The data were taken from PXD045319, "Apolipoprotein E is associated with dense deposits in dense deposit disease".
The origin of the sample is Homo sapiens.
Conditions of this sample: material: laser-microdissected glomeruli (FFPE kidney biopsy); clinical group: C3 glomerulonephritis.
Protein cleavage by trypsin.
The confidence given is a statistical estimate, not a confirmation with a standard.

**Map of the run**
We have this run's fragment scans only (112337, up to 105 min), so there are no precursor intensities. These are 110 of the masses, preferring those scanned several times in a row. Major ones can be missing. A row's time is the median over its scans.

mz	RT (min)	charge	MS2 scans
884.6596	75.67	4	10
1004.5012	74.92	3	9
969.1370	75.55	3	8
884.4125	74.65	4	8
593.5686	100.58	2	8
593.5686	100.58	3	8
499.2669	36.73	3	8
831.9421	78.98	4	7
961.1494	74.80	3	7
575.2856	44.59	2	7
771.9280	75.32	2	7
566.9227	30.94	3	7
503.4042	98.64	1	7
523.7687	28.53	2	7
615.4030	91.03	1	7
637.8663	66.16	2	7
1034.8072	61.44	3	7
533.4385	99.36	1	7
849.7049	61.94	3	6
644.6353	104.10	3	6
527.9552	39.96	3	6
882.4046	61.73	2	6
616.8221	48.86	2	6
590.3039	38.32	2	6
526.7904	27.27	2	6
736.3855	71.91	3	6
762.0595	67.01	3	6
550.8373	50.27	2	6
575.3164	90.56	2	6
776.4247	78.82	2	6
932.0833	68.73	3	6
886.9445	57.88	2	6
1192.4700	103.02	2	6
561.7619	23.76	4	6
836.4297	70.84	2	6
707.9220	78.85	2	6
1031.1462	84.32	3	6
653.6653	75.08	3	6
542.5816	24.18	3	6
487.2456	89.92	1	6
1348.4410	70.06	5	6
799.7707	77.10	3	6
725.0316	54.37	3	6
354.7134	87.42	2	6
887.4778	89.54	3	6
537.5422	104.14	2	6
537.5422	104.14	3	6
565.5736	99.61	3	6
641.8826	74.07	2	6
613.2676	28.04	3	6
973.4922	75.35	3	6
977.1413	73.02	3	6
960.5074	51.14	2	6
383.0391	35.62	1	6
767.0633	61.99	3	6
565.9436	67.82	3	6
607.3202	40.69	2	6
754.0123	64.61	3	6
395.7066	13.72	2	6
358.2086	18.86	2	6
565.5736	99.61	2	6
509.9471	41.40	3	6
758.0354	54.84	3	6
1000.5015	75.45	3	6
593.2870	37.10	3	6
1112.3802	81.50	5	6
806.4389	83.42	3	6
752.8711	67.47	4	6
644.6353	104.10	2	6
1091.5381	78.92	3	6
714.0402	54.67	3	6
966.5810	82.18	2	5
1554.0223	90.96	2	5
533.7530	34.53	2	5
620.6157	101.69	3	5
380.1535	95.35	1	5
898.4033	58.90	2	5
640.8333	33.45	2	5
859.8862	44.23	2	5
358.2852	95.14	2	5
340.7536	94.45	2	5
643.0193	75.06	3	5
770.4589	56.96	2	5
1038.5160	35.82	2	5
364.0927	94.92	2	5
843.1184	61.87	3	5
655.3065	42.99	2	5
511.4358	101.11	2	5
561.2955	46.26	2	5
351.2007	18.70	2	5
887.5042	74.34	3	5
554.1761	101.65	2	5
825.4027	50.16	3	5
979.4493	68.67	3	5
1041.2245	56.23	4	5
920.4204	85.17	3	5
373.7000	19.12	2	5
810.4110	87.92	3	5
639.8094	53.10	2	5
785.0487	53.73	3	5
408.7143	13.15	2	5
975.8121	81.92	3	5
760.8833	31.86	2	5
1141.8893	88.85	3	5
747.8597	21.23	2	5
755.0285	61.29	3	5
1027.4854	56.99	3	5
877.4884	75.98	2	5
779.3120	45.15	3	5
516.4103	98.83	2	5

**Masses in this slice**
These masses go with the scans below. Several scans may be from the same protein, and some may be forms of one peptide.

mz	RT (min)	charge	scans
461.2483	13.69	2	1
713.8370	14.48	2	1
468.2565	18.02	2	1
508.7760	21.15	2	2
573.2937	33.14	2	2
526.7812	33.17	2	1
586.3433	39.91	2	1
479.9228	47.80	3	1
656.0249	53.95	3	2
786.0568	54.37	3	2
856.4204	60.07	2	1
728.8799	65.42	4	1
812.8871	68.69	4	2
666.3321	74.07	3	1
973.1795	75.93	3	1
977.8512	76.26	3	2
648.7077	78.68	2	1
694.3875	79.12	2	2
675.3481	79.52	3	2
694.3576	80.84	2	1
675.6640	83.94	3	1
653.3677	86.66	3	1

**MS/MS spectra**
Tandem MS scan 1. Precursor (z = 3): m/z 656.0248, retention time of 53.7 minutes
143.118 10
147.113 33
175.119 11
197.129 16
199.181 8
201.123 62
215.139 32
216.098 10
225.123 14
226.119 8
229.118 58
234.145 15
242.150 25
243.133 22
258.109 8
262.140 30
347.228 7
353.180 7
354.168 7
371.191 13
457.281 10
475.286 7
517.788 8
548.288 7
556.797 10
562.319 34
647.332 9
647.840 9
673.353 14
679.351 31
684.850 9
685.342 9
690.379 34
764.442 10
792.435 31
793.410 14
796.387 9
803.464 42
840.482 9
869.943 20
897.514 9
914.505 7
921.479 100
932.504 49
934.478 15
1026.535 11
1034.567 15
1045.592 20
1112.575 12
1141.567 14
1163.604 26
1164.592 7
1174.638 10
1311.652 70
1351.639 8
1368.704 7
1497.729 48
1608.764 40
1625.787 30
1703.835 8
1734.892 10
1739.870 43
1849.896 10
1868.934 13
Putative peptide: VAGDLHKAQ(deam)QSLELIQSK [tentative]
Fragment assignments: 143.118 a2 | 147.113 y1 | 234.145 y2 | 457.281 y4-H2O | 475.286 y4 | 764.442 a8 | 792.435 b8 | 921.479 b9 | 1045.592 y9 | 1174.638 y10

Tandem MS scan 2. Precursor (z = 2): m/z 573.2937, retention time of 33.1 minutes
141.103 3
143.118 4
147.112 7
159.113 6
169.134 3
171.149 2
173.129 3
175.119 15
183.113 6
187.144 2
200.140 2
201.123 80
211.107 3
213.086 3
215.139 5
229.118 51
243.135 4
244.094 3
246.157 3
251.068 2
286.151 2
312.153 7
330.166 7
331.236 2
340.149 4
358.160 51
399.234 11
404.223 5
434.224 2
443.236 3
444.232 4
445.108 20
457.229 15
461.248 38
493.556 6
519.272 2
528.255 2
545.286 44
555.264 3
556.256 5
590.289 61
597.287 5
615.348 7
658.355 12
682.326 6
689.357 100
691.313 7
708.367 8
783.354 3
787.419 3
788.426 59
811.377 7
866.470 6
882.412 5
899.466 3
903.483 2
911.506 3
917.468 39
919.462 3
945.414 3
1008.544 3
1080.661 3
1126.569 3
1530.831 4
Putative peptide: DLEVVEGSAAR [firm]
Fragment assignments: 175.119 y1 | 201.123 a2 | 211.107 b2-H2O | 215.139 int. LE-CO | 229.118 b2 | 243.135 int. LE | 246.157 y2 | 330.166 a3 | 340.149 b3-H2O | 358.160 b3 | 404.223 y4 | 443.236 y5-H2O | 457.229 b4 | 461.248 y5 | 590.289 y6 | 689.357 y7 | 788.426 y8 | 811.377 b8-H2O | 882.412 b9-H2O | 899.466 y9-H2O | 917.468 y9

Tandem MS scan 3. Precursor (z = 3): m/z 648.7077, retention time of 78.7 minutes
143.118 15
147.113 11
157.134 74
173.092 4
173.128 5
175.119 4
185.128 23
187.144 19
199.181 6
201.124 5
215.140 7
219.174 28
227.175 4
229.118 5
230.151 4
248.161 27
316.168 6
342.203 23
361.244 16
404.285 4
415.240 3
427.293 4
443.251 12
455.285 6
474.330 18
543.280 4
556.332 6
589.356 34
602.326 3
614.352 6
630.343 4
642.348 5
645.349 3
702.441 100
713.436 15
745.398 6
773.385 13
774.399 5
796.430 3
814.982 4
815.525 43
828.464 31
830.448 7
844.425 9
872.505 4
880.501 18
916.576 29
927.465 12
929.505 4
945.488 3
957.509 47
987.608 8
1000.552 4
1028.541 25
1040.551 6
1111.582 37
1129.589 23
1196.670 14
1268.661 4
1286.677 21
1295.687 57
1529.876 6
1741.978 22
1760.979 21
Putative peptide: AIMVK(me)GVDEATIIDILTK [good]
Fragment assignments: 147.113 y1 | 157.134 a2 | 173.092 int. AT | 185.128 b2 | 187.144 int. TI-CO | 199.181 int. II-CO | 201.124 int. ID-CO | 215.140 int. TI | 227.175 int. II | 229.118 int. ID | 230.151 y2-H2O | 248.161 y2 | 316.168 b3 | 342.203 int. IID | 361.244 y3 | 415.240 b4 | 443.251 int. TIID | 455.285 int. IIDI | 474.330 y4 | 589.356 y5 | 702.441 y6 | 713.436 b7 | 814.982 y15^2 | 815.525 y7 | 828.464 b8 | 880.501 y16^2 | 916.576 y8 | 957.509 b9 | 987.608 y9 | 1000.552 a10 | 1028.541 b10 | 1111.582 b11-H2O | 1129.589 b11 | 1529.876 y14 | 1741.978 y16-H2O

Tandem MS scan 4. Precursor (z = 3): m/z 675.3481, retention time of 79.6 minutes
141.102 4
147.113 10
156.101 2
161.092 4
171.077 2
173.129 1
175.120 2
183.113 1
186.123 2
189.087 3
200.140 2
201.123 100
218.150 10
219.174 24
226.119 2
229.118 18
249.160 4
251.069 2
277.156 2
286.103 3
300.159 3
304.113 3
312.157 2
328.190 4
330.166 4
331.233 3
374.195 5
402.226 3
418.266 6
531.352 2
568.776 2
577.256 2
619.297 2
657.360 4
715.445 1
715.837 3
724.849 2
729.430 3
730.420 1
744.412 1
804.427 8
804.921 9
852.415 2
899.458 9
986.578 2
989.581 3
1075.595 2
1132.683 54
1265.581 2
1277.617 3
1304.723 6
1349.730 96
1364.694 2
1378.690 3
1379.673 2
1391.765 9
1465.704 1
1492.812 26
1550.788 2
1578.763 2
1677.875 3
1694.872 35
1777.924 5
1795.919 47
Putative peptide: DITSDTSGDFRNALLSLAK [firm]
Fragment assignments: 147.113 y1 | 161.092 int. TS-CO | 171.077 int. TS-H2O | 189.087 int. TS | 200.140 y2-H2O | 201.123 a2 | 218.150 y2 | 229.118 b2 | 286.103 int. TSD-H2O | 304.113 int. TSD | 312.157 b3-H2O | 330.166 b3 | 331.233 y3 | 418.266 y4 | 531.352 y5 | 804.427 y15^2 | 1132.683 y10 | 1304.723 y12 | 1391.765 y13 | 1492.812 y14 | 1694.872 y16 | 1795.919 y17

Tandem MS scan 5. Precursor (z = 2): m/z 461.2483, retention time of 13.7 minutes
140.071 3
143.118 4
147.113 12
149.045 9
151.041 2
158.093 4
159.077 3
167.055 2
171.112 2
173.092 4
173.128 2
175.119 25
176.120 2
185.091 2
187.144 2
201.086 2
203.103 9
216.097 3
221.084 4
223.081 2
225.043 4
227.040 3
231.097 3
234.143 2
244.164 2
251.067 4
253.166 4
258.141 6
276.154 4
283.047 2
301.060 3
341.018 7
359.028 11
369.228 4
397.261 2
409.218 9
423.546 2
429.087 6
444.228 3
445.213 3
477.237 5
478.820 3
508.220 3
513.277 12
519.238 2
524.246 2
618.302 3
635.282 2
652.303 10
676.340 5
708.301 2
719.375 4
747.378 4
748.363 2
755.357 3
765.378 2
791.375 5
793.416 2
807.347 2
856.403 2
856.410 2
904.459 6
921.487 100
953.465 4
Putative peptide: LRQDYAR [firm]
Fragment assignments: 158.093 y1-NH3 | 175.119 y1 | 176.120 y1 M+1 | 253.166 b2-NH3 | 409.218 y3 | 513.277 b4 | 524.246 y4 | 635.282 y5-NH3 | 652.303 y5 | 676.340 b5 | 747.378 b6 | 791.375 y6-NH3 | 921.487 parent

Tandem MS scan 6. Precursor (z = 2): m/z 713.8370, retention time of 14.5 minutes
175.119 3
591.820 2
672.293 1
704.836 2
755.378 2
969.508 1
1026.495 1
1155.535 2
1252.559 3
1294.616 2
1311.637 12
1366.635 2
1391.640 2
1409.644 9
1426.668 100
Putative peptide: none found

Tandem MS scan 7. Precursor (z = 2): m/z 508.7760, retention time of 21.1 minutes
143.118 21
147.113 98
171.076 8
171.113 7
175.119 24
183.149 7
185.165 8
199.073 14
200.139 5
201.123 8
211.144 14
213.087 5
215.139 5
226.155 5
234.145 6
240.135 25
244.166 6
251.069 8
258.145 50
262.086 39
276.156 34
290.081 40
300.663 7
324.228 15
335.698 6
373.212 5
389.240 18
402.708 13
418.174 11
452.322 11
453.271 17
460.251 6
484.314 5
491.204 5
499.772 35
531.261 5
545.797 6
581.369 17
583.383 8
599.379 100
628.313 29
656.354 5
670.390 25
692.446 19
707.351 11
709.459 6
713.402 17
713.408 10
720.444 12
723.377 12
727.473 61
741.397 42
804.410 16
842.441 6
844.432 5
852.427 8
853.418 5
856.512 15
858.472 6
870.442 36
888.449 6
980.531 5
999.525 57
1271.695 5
Putative peptide: C(cam)ELPKLEK [firm]
Fragment assignments: 147.113 y1 | 183.149 int. LP-CO | 211.144 int. LP | 226.155 int. PK | 258.145 y2-H2O | 262.086 a2 | 276.156 y2 | 290.081 b2 | 389.240 y3 | 452.322 int. LPKL | 499.772 parent-H2O^2 | 628.313 b5 | 709.459 y6-H2O | 713.402 a6 | 727.473 y6 | 741.397 b6 | 842.441 a7 | 852.427 b7-H2O | 853.418 b7-NH3 | 856.512 y7 | 870.442 b7

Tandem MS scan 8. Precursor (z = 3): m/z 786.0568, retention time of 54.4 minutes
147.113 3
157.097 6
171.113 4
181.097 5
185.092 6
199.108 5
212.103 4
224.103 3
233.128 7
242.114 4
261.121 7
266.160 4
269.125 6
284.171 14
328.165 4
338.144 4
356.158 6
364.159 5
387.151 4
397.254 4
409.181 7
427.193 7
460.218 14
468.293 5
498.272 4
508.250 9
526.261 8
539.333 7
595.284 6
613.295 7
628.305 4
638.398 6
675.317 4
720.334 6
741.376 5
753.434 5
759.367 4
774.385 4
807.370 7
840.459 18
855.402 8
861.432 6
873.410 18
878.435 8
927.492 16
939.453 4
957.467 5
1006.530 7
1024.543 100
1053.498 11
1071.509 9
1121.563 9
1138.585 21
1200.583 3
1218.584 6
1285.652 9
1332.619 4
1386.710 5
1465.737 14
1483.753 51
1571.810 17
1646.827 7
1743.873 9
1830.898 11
Putative peptide: GGPGSAVSPYPTFNPSSDVAALHK [firm]
Fragment assignments: 147.113 y1 | 157.097 int. SP-CO | 171.113 int. AV | 181.097 int. PT-H2O | 185.092 int. SP | 199.108 int. PT | 212.103 b3 | 224.103 int. PGS-H2O | 242.114 int. PGS | 266.160 y2-H2O | 269.125 b4 | 284.171 y2 | 338.144 b5-H2O | 356.158 b5 | 387.151 int. PSSD | 397.254 y3 | 409.181 b6-H2O | 427.193 b6 | 460.218 int. PTFN | 468.293 y4 | 508.250 b7-H2O | 526.261 b7 | 539.333 y5 | 595.284 b8-H2O | 613.295 b8 | 638.398 y6 | 720.334 int. PYPTFN | 753.434 y7 | 840.459 y8 | 855.402 b10-H2O | 873.410 b10 | 927.492 y9 | 1006.530 y10-H2O | 1024.543 y10 | 1053.498 b12-H2O | 1071.509 b12 | 1121.563 y22^2 | 1138.585 y11 | 1218.584 b13 | 1285.652 y12 | 1332.619 b14 | 1386.710 y13 | 1465.737 y14-H2O | 1483.753 y14 | 1646.827 y15 | 1743.873 y16 | 1830.898 y17

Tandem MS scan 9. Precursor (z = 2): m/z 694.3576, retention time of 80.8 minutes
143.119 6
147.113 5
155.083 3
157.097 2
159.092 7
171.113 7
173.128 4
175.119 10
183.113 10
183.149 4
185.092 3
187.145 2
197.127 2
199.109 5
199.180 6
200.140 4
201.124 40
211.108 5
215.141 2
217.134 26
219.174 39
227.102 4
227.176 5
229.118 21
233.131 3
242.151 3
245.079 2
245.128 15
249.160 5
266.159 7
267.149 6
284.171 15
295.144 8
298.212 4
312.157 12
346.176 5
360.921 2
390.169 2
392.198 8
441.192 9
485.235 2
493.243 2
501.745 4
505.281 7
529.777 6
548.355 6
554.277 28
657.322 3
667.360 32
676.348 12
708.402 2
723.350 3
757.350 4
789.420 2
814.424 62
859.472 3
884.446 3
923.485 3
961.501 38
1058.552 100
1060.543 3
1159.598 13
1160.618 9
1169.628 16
Putative peptide: EVTPFFIIYCR [firm]
Fragment assignments: 171.113 int. TP-CO | 175.119 y1 | 199.109 int. TP | 199.180 int. II-CO | 201.124 a2 | 211.108 b2-H2O | 217.134 int. PF-CO | 227.176 int. II | 229.118 b2 | 245.128 int. PF | 267.149 int. FF-CO | 295.144 int. FF | 312.157 b3-H2O | 346.176 int. TPF | 392.198 int. PFF | 441.192 y3 | 493.243 int. TPFF | 505.281 int. PFFI | 529.777 y8^2 | 554.277 y4 | 667.360 y5 | 814.424 y6 | 961.501 y7 | 1058.552 y8 | 1159.598 y9

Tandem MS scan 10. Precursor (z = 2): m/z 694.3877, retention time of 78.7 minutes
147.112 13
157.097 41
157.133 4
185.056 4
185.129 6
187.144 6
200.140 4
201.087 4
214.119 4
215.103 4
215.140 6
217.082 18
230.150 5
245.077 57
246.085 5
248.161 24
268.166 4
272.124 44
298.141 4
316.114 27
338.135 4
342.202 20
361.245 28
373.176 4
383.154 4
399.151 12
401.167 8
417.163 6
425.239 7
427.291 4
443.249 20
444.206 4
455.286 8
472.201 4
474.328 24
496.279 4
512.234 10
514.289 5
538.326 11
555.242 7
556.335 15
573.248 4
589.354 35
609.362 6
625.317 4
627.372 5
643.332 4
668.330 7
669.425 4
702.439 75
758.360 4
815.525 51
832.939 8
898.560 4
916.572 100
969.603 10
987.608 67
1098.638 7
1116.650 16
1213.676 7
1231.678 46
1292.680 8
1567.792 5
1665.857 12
Against scan 3, this peptide measures about 556.34 Da lighter. The peaks in common include that scan's y2, y3, y4, y5, y6, y7, y8 and y9. Shifted by that mass: scan 3's b7 to 157.097 (b2 here), b8 to 272.124 (b3 here), b9 to 401.167 (b4 here), b10 to 472.201 (b5 here), b11 to 573.248 (b6 here).
Putative peptide: GVDEATIIDILTK [firm]
Fragment assignments: 147.112 y1 | 157.097 b2 | 187.144 int. TI-CO | 201.087 int. EA | 215.103 int. VD | 215.140 int. TI | 217.082 int. DE-CO | 230.150 y2-H2O | 245.077 int. DE | 248.161 y2 | 272.124 b3 | 316.114 int. DEA | 342.202 int. IID | 361.245 y3 | 383.154 b4-H2O | 401.167 b4 | 417.163 int. DEAT | 443.249 int. TIID | 444.206 a5 | 455.286 int. IIDI | 472.201 b5 | 474.328 y4 | 555.242 b6-H2O | 573.248 b6 | 589.354 y5 | 668.330 b7-H2O | 702.439 y6 | 815.525 y7 | 898.560 y8-H2O | 916.572 y8 | 969.603 y9-H2O | 987.608 y9 | 1098.638 y10-H2O | 1116.650 y10 | 1213.676 y11-H2O | 1231.678 y11

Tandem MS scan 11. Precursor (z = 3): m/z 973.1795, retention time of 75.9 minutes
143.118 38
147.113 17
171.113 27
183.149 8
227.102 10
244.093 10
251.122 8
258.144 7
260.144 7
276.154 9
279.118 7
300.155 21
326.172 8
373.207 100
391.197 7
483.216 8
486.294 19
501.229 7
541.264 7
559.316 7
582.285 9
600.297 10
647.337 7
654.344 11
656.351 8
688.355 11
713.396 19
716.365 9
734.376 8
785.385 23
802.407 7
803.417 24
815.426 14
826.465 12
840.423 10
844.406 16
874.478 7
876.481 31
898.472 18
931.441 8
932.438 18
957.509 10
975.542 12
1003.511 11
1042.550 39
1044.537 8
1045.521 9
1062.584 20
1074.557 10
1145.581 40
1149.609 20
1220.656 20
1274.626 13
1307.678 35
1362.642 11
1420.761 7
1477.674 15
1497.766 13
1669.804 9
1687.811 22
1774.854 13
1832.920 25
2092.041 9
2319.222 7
Putative peptide: AVDQSVLLMKPDAELSASSVYNLLPEK [firm]
Fragment assignments: 143.118 a2 | 147.113 y1 | 171.113 b2 | 227.102 int. PE | 244.093 int. DQ | 258.144 a3 | 260.144 int. MK | 276.154 y2 | 373.207 y3 | 391.197 int. YNL | 483.216 b5-H2O | 486.294 y4 | 501.229 b5 | 582.285 b6-H2O | 600.297 b6 | 654.344 y12^2 | 802.407 y15-NH3^2 | 826.465 b8 | 840.423 b16-H2O^2 | 876.481 y7 | 957.509 b9 | 975.542 y8 | 1062.584 y9 | 1149.609 y10 | 1220.656 y11 | 1307.678 y12 | 1420.761 y13 | 1497.766 b14 | 1832.920 y17 | 2092.041 y19
Likely co-fragmented peptide: AVEIYASVAQLSPLDSETLENEANNIK (3+), giving 300.155 b3 | 559.316 y5 | 647.337 b6 | 931.441 y8 | 1044.537 y9 | 1145.581 y10 | 1274.626 y11

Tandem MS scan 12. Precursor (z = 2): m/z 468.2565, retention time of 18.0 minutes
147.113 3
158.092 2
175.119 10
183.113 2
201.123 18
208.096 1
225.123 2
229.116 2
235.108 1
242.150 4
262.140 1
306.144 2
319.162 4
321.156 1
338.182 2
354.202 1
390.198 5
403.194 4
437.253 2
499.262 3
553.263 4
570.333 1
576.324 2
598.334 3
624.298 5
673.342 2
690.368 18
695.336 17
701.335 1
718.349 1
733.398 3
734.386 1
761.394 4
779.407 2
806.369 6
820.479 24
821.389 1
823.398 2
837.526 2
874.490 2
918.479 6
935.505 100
Putative peptide: DINRVYR [firm]
Fragment assignments: 158.092 y1-NH3 | 175.119 y1 | 201.123 a2 | 229.116 b2 | 321.156 y2-NH3 | 338.182 y2 | 354.202 y5^2 | 437.253 y3 | 499.262 b4 | 570.333 a5 | 576.324 y4-NH3 | 598.334 b5 | 690.368 y5-NH3 | 733.398 a6 | 761.394 b6 | 820.479 y6 | 935.505 parent
Likely co-fragmented peptide: LQAAYAGDK (2+), giving 147.113 y1 | 242.150 b2 | 262.140 y2 | 319.162 y3 | 390.198 y4 | 553.263 y5 | 624.298 y6 | 695.336 y7 | 823.398 y8

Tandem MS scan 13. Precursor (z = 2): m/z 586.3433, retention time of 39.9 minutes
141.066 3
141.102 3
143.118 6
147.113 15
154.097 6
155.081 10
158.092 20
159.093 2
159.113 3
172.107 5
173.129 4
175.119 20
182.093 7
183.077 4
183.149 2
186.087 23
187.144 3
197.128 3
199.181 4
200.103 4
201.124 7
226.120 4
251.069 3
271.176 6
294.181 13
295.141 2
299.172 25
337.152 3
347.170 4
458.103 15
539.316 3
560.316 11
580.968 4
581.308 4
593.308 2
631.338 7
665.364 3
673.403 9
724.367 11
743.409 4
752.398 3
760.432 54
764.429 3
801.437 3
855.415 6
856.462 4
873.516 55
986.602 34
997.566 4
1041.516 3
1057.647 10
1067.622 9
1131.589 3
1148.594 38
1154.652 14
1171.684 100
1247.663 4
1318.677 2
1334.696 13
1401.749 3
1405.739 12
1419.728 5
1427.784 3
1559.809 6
Putative peptide: NALLSLAK(me)GDR [good]
Fragment assignments: 158.092 a2 | 173.129 int. LS-CO | 175.119 y1 | 186.087 b2 | 201.124 int. LS | 271.176 a3 | 299.172 b3 | 347.170 y3 | 560.316 y5 | 673.403 y6 | 743.409 y7-NH3 | 760.432 y7 | 873.516 y8 | 986.602 y9 | 997.566 b10 | 1057.647 y10 | 1171.684 parent

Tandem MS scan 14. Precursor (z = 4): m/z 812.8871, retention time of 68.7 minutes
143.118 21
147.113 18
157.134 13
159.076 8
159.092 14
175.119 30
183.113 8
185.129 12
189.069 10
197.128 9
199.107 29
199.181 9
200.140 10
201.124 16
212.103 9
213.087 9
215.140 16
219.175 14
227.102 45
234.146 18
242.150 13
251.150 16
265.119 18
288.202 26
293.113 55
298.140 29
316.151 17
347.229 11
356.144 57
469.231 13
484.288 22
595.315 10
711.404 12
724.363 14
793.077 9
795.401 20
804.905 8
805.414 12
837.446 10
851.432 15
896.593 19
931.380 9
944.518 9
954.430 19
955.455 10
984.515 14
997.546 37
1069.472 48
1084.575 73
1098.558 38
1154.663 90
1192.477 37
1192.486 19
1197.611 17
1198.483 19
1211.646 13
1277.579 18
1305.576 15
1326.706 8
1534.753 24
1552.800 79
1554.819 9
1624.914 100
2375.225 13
Putative peptide: MGEDM(ox)HTIGFGIYEVPEELSGQTNIHLSK [good]
Fragment assignments: 147.113 y1 | 189.069 b2 | 234.146 y2 | 347.229 y3 | 356.144 int. PEE | 469.231 int. PEEL | 484.288 y4 | 997.546 y9 | 1084.575 y10 | 1192.477 b11 | 1305.576 b12 | 1326.706 y12 | 1552.800 y14

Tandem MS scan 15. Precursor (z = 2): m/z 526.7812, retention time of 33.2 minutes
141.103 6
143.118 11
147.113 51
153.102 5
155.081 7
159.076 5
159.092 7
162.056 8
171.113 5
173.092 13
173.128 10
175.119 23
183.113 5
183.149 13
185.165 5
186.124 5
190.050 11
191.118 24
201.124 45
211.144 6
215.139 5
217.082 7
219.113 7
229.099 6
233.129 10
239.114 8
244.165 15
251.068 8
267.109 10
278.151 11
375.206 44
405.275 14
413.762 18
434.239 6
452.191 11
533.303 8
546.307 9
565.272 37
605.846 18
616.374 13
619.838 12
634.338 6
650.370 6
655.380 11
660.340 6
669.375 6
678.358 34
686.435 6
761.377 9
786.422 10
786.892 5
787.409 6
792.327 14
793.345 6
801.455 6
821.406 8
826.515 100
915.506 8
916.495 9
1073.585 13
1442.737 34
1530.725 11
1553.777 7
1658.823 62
Putative peptide: HEANLLPMK [firm]
Fragment assignments: 147.113 y1 | 239.114 a2 | 267.109 b2 | 278.151 y2 | 375.206 y3 | 452.191 b4 | 565.272 b5 | 660.340 b6-H2O | 678.358 b6 | 915.506 y8

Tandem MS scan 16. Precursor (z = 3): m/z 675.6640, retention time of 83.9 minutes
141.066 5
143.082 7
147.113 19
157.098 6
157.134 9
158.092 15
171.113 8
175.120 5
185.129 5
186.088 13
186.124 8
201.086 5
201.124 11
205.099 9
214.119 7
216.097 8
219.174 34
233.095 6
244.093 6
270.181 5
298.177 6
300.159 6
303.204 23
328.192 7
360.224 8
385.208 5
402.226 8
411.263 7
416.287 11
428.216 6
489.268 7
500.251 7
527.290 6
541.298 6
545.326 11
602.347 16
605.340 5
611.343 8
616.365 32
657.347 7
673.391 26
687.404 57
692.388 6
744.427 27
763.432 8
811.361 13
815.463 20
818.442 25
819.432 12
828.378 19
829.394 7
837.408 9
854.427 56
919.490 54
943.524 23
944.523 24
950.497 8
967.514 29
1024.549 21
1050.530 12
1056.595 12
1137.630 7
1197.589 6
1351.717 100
Putative peptide: NATNVEQAFMTMAAEIK(fo)K [good]
Fragment assignments: 147.113 y1 | 158.092 a2 | 186.088 b2 | 303.204 y2 | 385.208 int. AAEI | 416.287 y3 | 428.216 int. VEQA | 500.251 b5 | 545.326 y4 | 616.365 y5 | 687.404 y6 | 811.361 b8-NH3 | 818.442 y7 | 828.378 b8 | 919.490 y8 | 1050.530 y9 | 1197.589 y10

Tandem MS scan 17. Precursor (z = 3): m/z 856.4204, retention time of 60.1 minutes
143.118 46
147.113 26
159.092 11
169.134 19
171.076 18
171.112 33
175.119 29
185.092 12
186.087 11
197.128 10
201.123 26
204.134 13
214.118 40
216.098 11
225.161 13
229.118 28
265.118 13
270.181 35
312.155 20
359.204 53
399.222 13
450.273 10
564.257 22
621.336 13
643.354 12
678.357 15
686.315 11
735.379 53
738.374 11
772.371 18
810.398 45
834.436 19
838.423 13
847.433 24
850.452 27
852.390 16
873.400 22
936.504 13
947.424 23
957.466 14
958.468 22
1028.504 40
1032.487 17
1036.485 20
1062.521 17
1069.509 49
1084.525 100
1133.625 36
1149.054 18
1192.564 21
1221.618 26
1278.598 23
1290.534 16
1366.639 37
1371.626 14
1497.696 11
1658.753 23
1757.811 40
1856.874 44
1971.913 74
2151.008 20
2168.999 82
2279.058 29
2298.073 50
Putative peptide: none found

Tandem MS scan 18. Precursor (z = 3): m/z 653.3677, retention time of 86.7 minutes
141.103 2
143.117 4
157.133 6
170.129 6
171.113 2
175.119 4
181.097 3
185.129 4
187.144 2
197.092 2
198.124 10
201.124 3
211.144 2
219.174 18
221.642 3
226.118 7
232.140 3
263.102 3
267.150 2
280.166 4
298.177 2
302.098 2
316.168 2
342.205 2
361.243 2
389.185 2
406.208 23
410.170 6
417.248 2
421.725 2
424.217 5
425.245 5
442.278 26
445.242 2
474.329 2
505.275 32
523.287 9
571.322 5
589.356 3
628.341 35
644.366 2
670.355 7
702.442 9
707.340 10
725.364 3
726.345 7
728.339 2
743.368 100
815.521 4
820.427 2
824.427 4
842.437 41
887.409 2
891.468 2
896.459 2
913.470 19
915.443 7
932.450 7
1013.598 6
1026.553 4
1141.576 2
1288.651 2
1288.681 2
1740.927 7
Relative to scan 3, this peptide measures about 13.98 Da heavier. Shared peaks include that scan's b2, b3, y3, y4, y5, y6 and y7. Moved by the same mass: scan 3's b8 to 842.437.
Putative peptide: AIMVK(fo)GVDEATIIDILTK [fair]
Fragment assignments: 157.133 a2 | 185.129 b2 | 316.168 b3 | 361.243 y3 | 421.725 b8^2 | 474.329 y4 | 571.322 b5 | 589.356 y5 | 628.341 b6 | 702.442 y6 | 815.521 y7 | 824.427 b8-H2O | 842.437 b8

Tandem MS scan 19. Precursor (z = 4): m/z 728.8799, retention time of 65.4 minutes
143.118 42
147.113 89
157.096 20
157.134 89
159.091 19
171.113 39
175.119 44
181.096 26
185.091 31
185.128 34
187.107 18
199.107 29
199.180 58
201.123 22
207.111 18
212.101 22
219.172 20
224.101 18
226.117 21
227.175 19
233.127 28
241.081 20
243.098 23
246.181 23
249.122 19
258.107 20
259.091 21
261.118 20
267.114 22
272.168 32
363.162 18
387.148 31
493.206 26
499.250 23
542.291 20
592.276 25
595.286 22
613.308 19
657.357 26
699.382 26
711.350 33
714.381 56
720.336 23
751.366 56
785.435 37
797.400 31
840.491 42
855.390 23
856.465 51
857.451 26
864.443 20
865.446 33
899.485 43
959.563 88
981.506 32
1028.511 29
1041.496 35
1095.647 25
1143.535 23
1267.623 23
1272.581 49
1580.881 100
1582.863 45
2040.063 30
Putative peptide: GGPGSAVSPYPTFNPSSDVAALHK(me)AIMVK [speculative]
Fragment assignments: 147.113 y1 | 212.101 b3 | 246.181 y2 | 595.286 b8-H2O | 855.390 b10-H2O | 1580.881 y15 | 2040.063 y19

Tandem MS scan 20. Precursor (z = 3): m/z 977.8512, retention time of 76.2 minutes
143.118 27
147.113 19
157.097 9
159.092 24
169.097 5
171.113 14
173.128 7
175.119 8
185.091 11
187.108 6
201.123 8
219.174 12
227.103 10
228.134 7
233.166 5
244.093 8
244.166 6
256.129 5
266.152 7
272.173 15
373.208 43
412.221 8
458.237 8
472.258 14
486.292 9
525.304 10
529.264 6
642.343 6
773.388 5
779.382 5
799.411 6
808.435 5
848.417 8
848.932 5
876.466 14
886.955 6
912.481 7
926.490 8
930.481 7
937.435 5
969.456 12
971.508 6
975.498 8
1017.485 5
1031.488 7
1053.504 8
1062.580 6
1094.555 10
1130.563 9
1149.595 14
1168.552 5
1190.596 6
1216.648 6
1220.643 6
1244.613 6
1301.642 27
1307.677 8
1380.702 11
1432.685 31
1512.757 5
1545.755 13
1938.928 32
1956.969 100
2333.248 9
Putative peptide: AVDQSVLLMK(me)PDAELSASSVYNLLPEK [speculative]; alternatively AVD(me)QSVLLMKPDAELSASSVYNLLPEK [speculative]
The doubt is over which residue is modified.
Fragment assignments for the leading candidate: 143.118 a2 | 147.113 y1 | 171.113 b2 | 187.108 y3^2 | 373.208 y3 | 486.292 y4 | 876.466 y7 | 926.490 b18-H2O^2 | 1062.580 y9 | 1149.595 y10 | 1220.643 y11 | 1307.677 y12 | 1956.969 b19

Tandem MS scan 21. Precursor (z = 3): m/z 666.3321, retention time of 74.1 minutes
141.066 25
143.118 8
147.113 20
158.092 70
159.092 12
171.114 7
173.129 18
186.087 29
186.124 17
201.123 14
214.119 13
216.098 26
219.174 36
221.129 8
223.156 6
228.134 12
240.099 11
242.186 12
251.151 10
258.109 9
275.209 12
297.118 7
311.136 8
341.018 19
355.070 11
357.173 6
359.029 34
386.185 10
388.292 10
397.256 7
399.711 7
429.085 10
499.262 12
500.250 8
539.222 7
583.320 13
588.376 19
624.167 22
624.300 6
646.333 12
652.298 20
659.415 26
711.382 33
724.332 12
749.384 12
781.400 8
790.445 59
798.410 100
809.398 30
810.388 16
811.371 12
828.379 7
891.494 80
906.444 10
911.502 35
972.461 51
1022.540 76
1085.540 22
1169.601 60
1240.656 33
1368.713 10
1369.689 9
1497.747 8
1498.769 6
Against scan 16, the neutral mass is about 28.00 Da lighter. The peaks in common include that scan's b2, b5, b8 and y1. Shifted by that mass: scan 16's y2 to 275.209, y3 to 388.292, y5 to 588.376, y6 to 659.415, y7 to 790.445.
Putative peptide: NATNVEQAFMTMAAEIKK [firm]
Fragment assignments: 147.113 y1 | 158.092 a2 | 186.087 b2 | 186.124 int. NV-CO | 214.119 int. NV | 216.098 int. TN | 240.099 int. EQ-H2O | 242.186 int. IK | 258.109 int. EQ | 275.209 y2 | 388.292 y3 | 500.250 b5 | 588.376 y5 | 659.415 y6 | 749.384 y13^2 | 790.445 y7 | 810.388 b8-H2O | 811.371 b8-NH3 | 828.379 b8 | 891.494 y8 | 906.444 y16^2 | 1022.540 y9 | 1169.601 y10 | 1240.656 y11 | 1368.713 y12 | 1497.747 y13

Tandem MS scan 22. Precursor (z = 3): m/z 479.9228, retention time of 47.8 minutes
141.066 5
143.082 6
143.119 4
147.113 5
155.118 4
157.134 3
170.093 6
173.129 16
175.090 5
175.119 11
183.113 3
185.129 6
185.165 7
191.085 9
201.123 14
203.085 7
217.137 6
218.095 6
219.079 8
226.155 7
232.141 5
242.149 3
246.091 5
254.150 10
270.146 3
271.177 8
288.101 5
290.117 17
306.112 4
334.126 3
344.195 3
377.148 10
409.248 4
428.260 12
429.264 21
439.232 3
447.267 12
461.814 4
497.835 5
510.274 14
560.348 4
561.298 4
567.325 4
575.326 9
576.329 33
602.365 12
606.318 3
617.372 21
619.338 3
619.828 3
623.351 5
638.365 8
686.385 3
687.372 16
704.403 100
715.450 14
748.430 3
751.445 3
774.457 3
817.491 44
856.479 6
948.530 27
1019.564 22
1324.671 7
Putative peptide: LSSMAMISGLSGRK [firm]
Fragment assignments: 147.113 y1 | 173.129 a2 | 175.090 int. MA-CO | 183.113 b2-H2O | 191.085 int. SM-CO | 201.123 b2 | 203.085 int. MA | 219.079 int. SM | 270.146 b3-H2O | 288.101 int. SSM-H2O | 290.117 int. SMA | 306.112 int. SSM | 334.126 int. MAM | 344.195 y7-NH3^2 | 377.148 int. SSMA | 409.248 y8^2 | 447.267 y4 | 560.348 y5 | 617.372 y6 | 687.372 y7-NH3 | 704.403 y7 | 817.491 y8 | 948.530 y9 | 1019.564 y10 | 1324.671 y13

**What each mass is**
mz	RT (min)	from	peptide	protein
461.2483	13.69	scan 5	LRQDYAR	KTN1
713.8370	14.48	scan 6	not assigned	-
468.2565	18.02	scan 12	DINRVYR	ANXA1
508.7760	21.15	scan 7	C(cam)ELPKLEK	KIF5B (or a close relative)
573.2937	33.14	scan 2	DLEVVEGSAAR	MYLK
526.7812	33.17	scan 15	HEANLLPMK	GAS2
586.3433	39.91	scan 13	NALLSLAK(me)GDR	ANXA1
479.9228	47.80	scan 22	LSSMAMISGLSGRK	MYLK
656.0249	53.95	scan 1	VAGDLHKAQ(deam)QSLELIQSK (only a guess)	KTN1, if the peptide is right
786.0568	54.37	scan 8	GGPGSAVSPYPTFNPSSDVAALHK	ANXA1
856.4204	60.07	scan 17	not assigned	-
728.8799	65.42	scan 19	GGPGSAVSPYPTFNPSSDVAALHK(me)AIMVK (only a guess)	ANXA1, if the peptide is right
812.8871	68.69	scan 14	MGEDM(ox)HTIGFGIYEVPEELSGQTNIHLSK	CAPN2
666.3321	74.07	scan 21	NATNVEQAFMTMAAEIKK	RAB1B (or a close relative)
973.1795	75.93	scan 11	AVDQSVLLMKPDAELSASSVYNLLPEK	A2M
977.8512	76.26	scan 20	AVDQSVLLMK(me)PDAELSASSVYNLLPEK (only a guess)	A2M, if the peptide is right
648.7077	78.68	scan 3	AIMVK(me)GVDEATIIDILTK	ANXA1
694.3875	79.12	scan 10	GVDEATIIDILTK	ANXA1
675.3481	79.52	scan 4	DITSDTSGDFRNALLSLAK	ANXA1
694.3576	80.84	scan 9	EVTPFFIIYCR	DSG1, a contaminant
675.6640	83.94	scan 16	NATNVEQAFMTMAAEIK(fo)K	RAB1B (or a close relative)
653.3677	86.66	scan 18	AIMVK(fo)GVDEATIIDILTK (uncertain)	ANXA1, if the peptide is right

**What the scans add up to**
- Scans 2 and 22: 2 peptides of Myosin light chain kinase, smooth muscle (MYLK, Q15746). These scans cover residues 1758-1771 and 1817-1827 of its 1914 residues.
- Scans 3, 4, 8, 10, 12 and 13: 6 peptides of Annexin A1 (ANXA1, P04083). These scans cover residues 30-71, 151-157 and 167-188 of its 346 residues. Scans 18 and 19 may belong here too.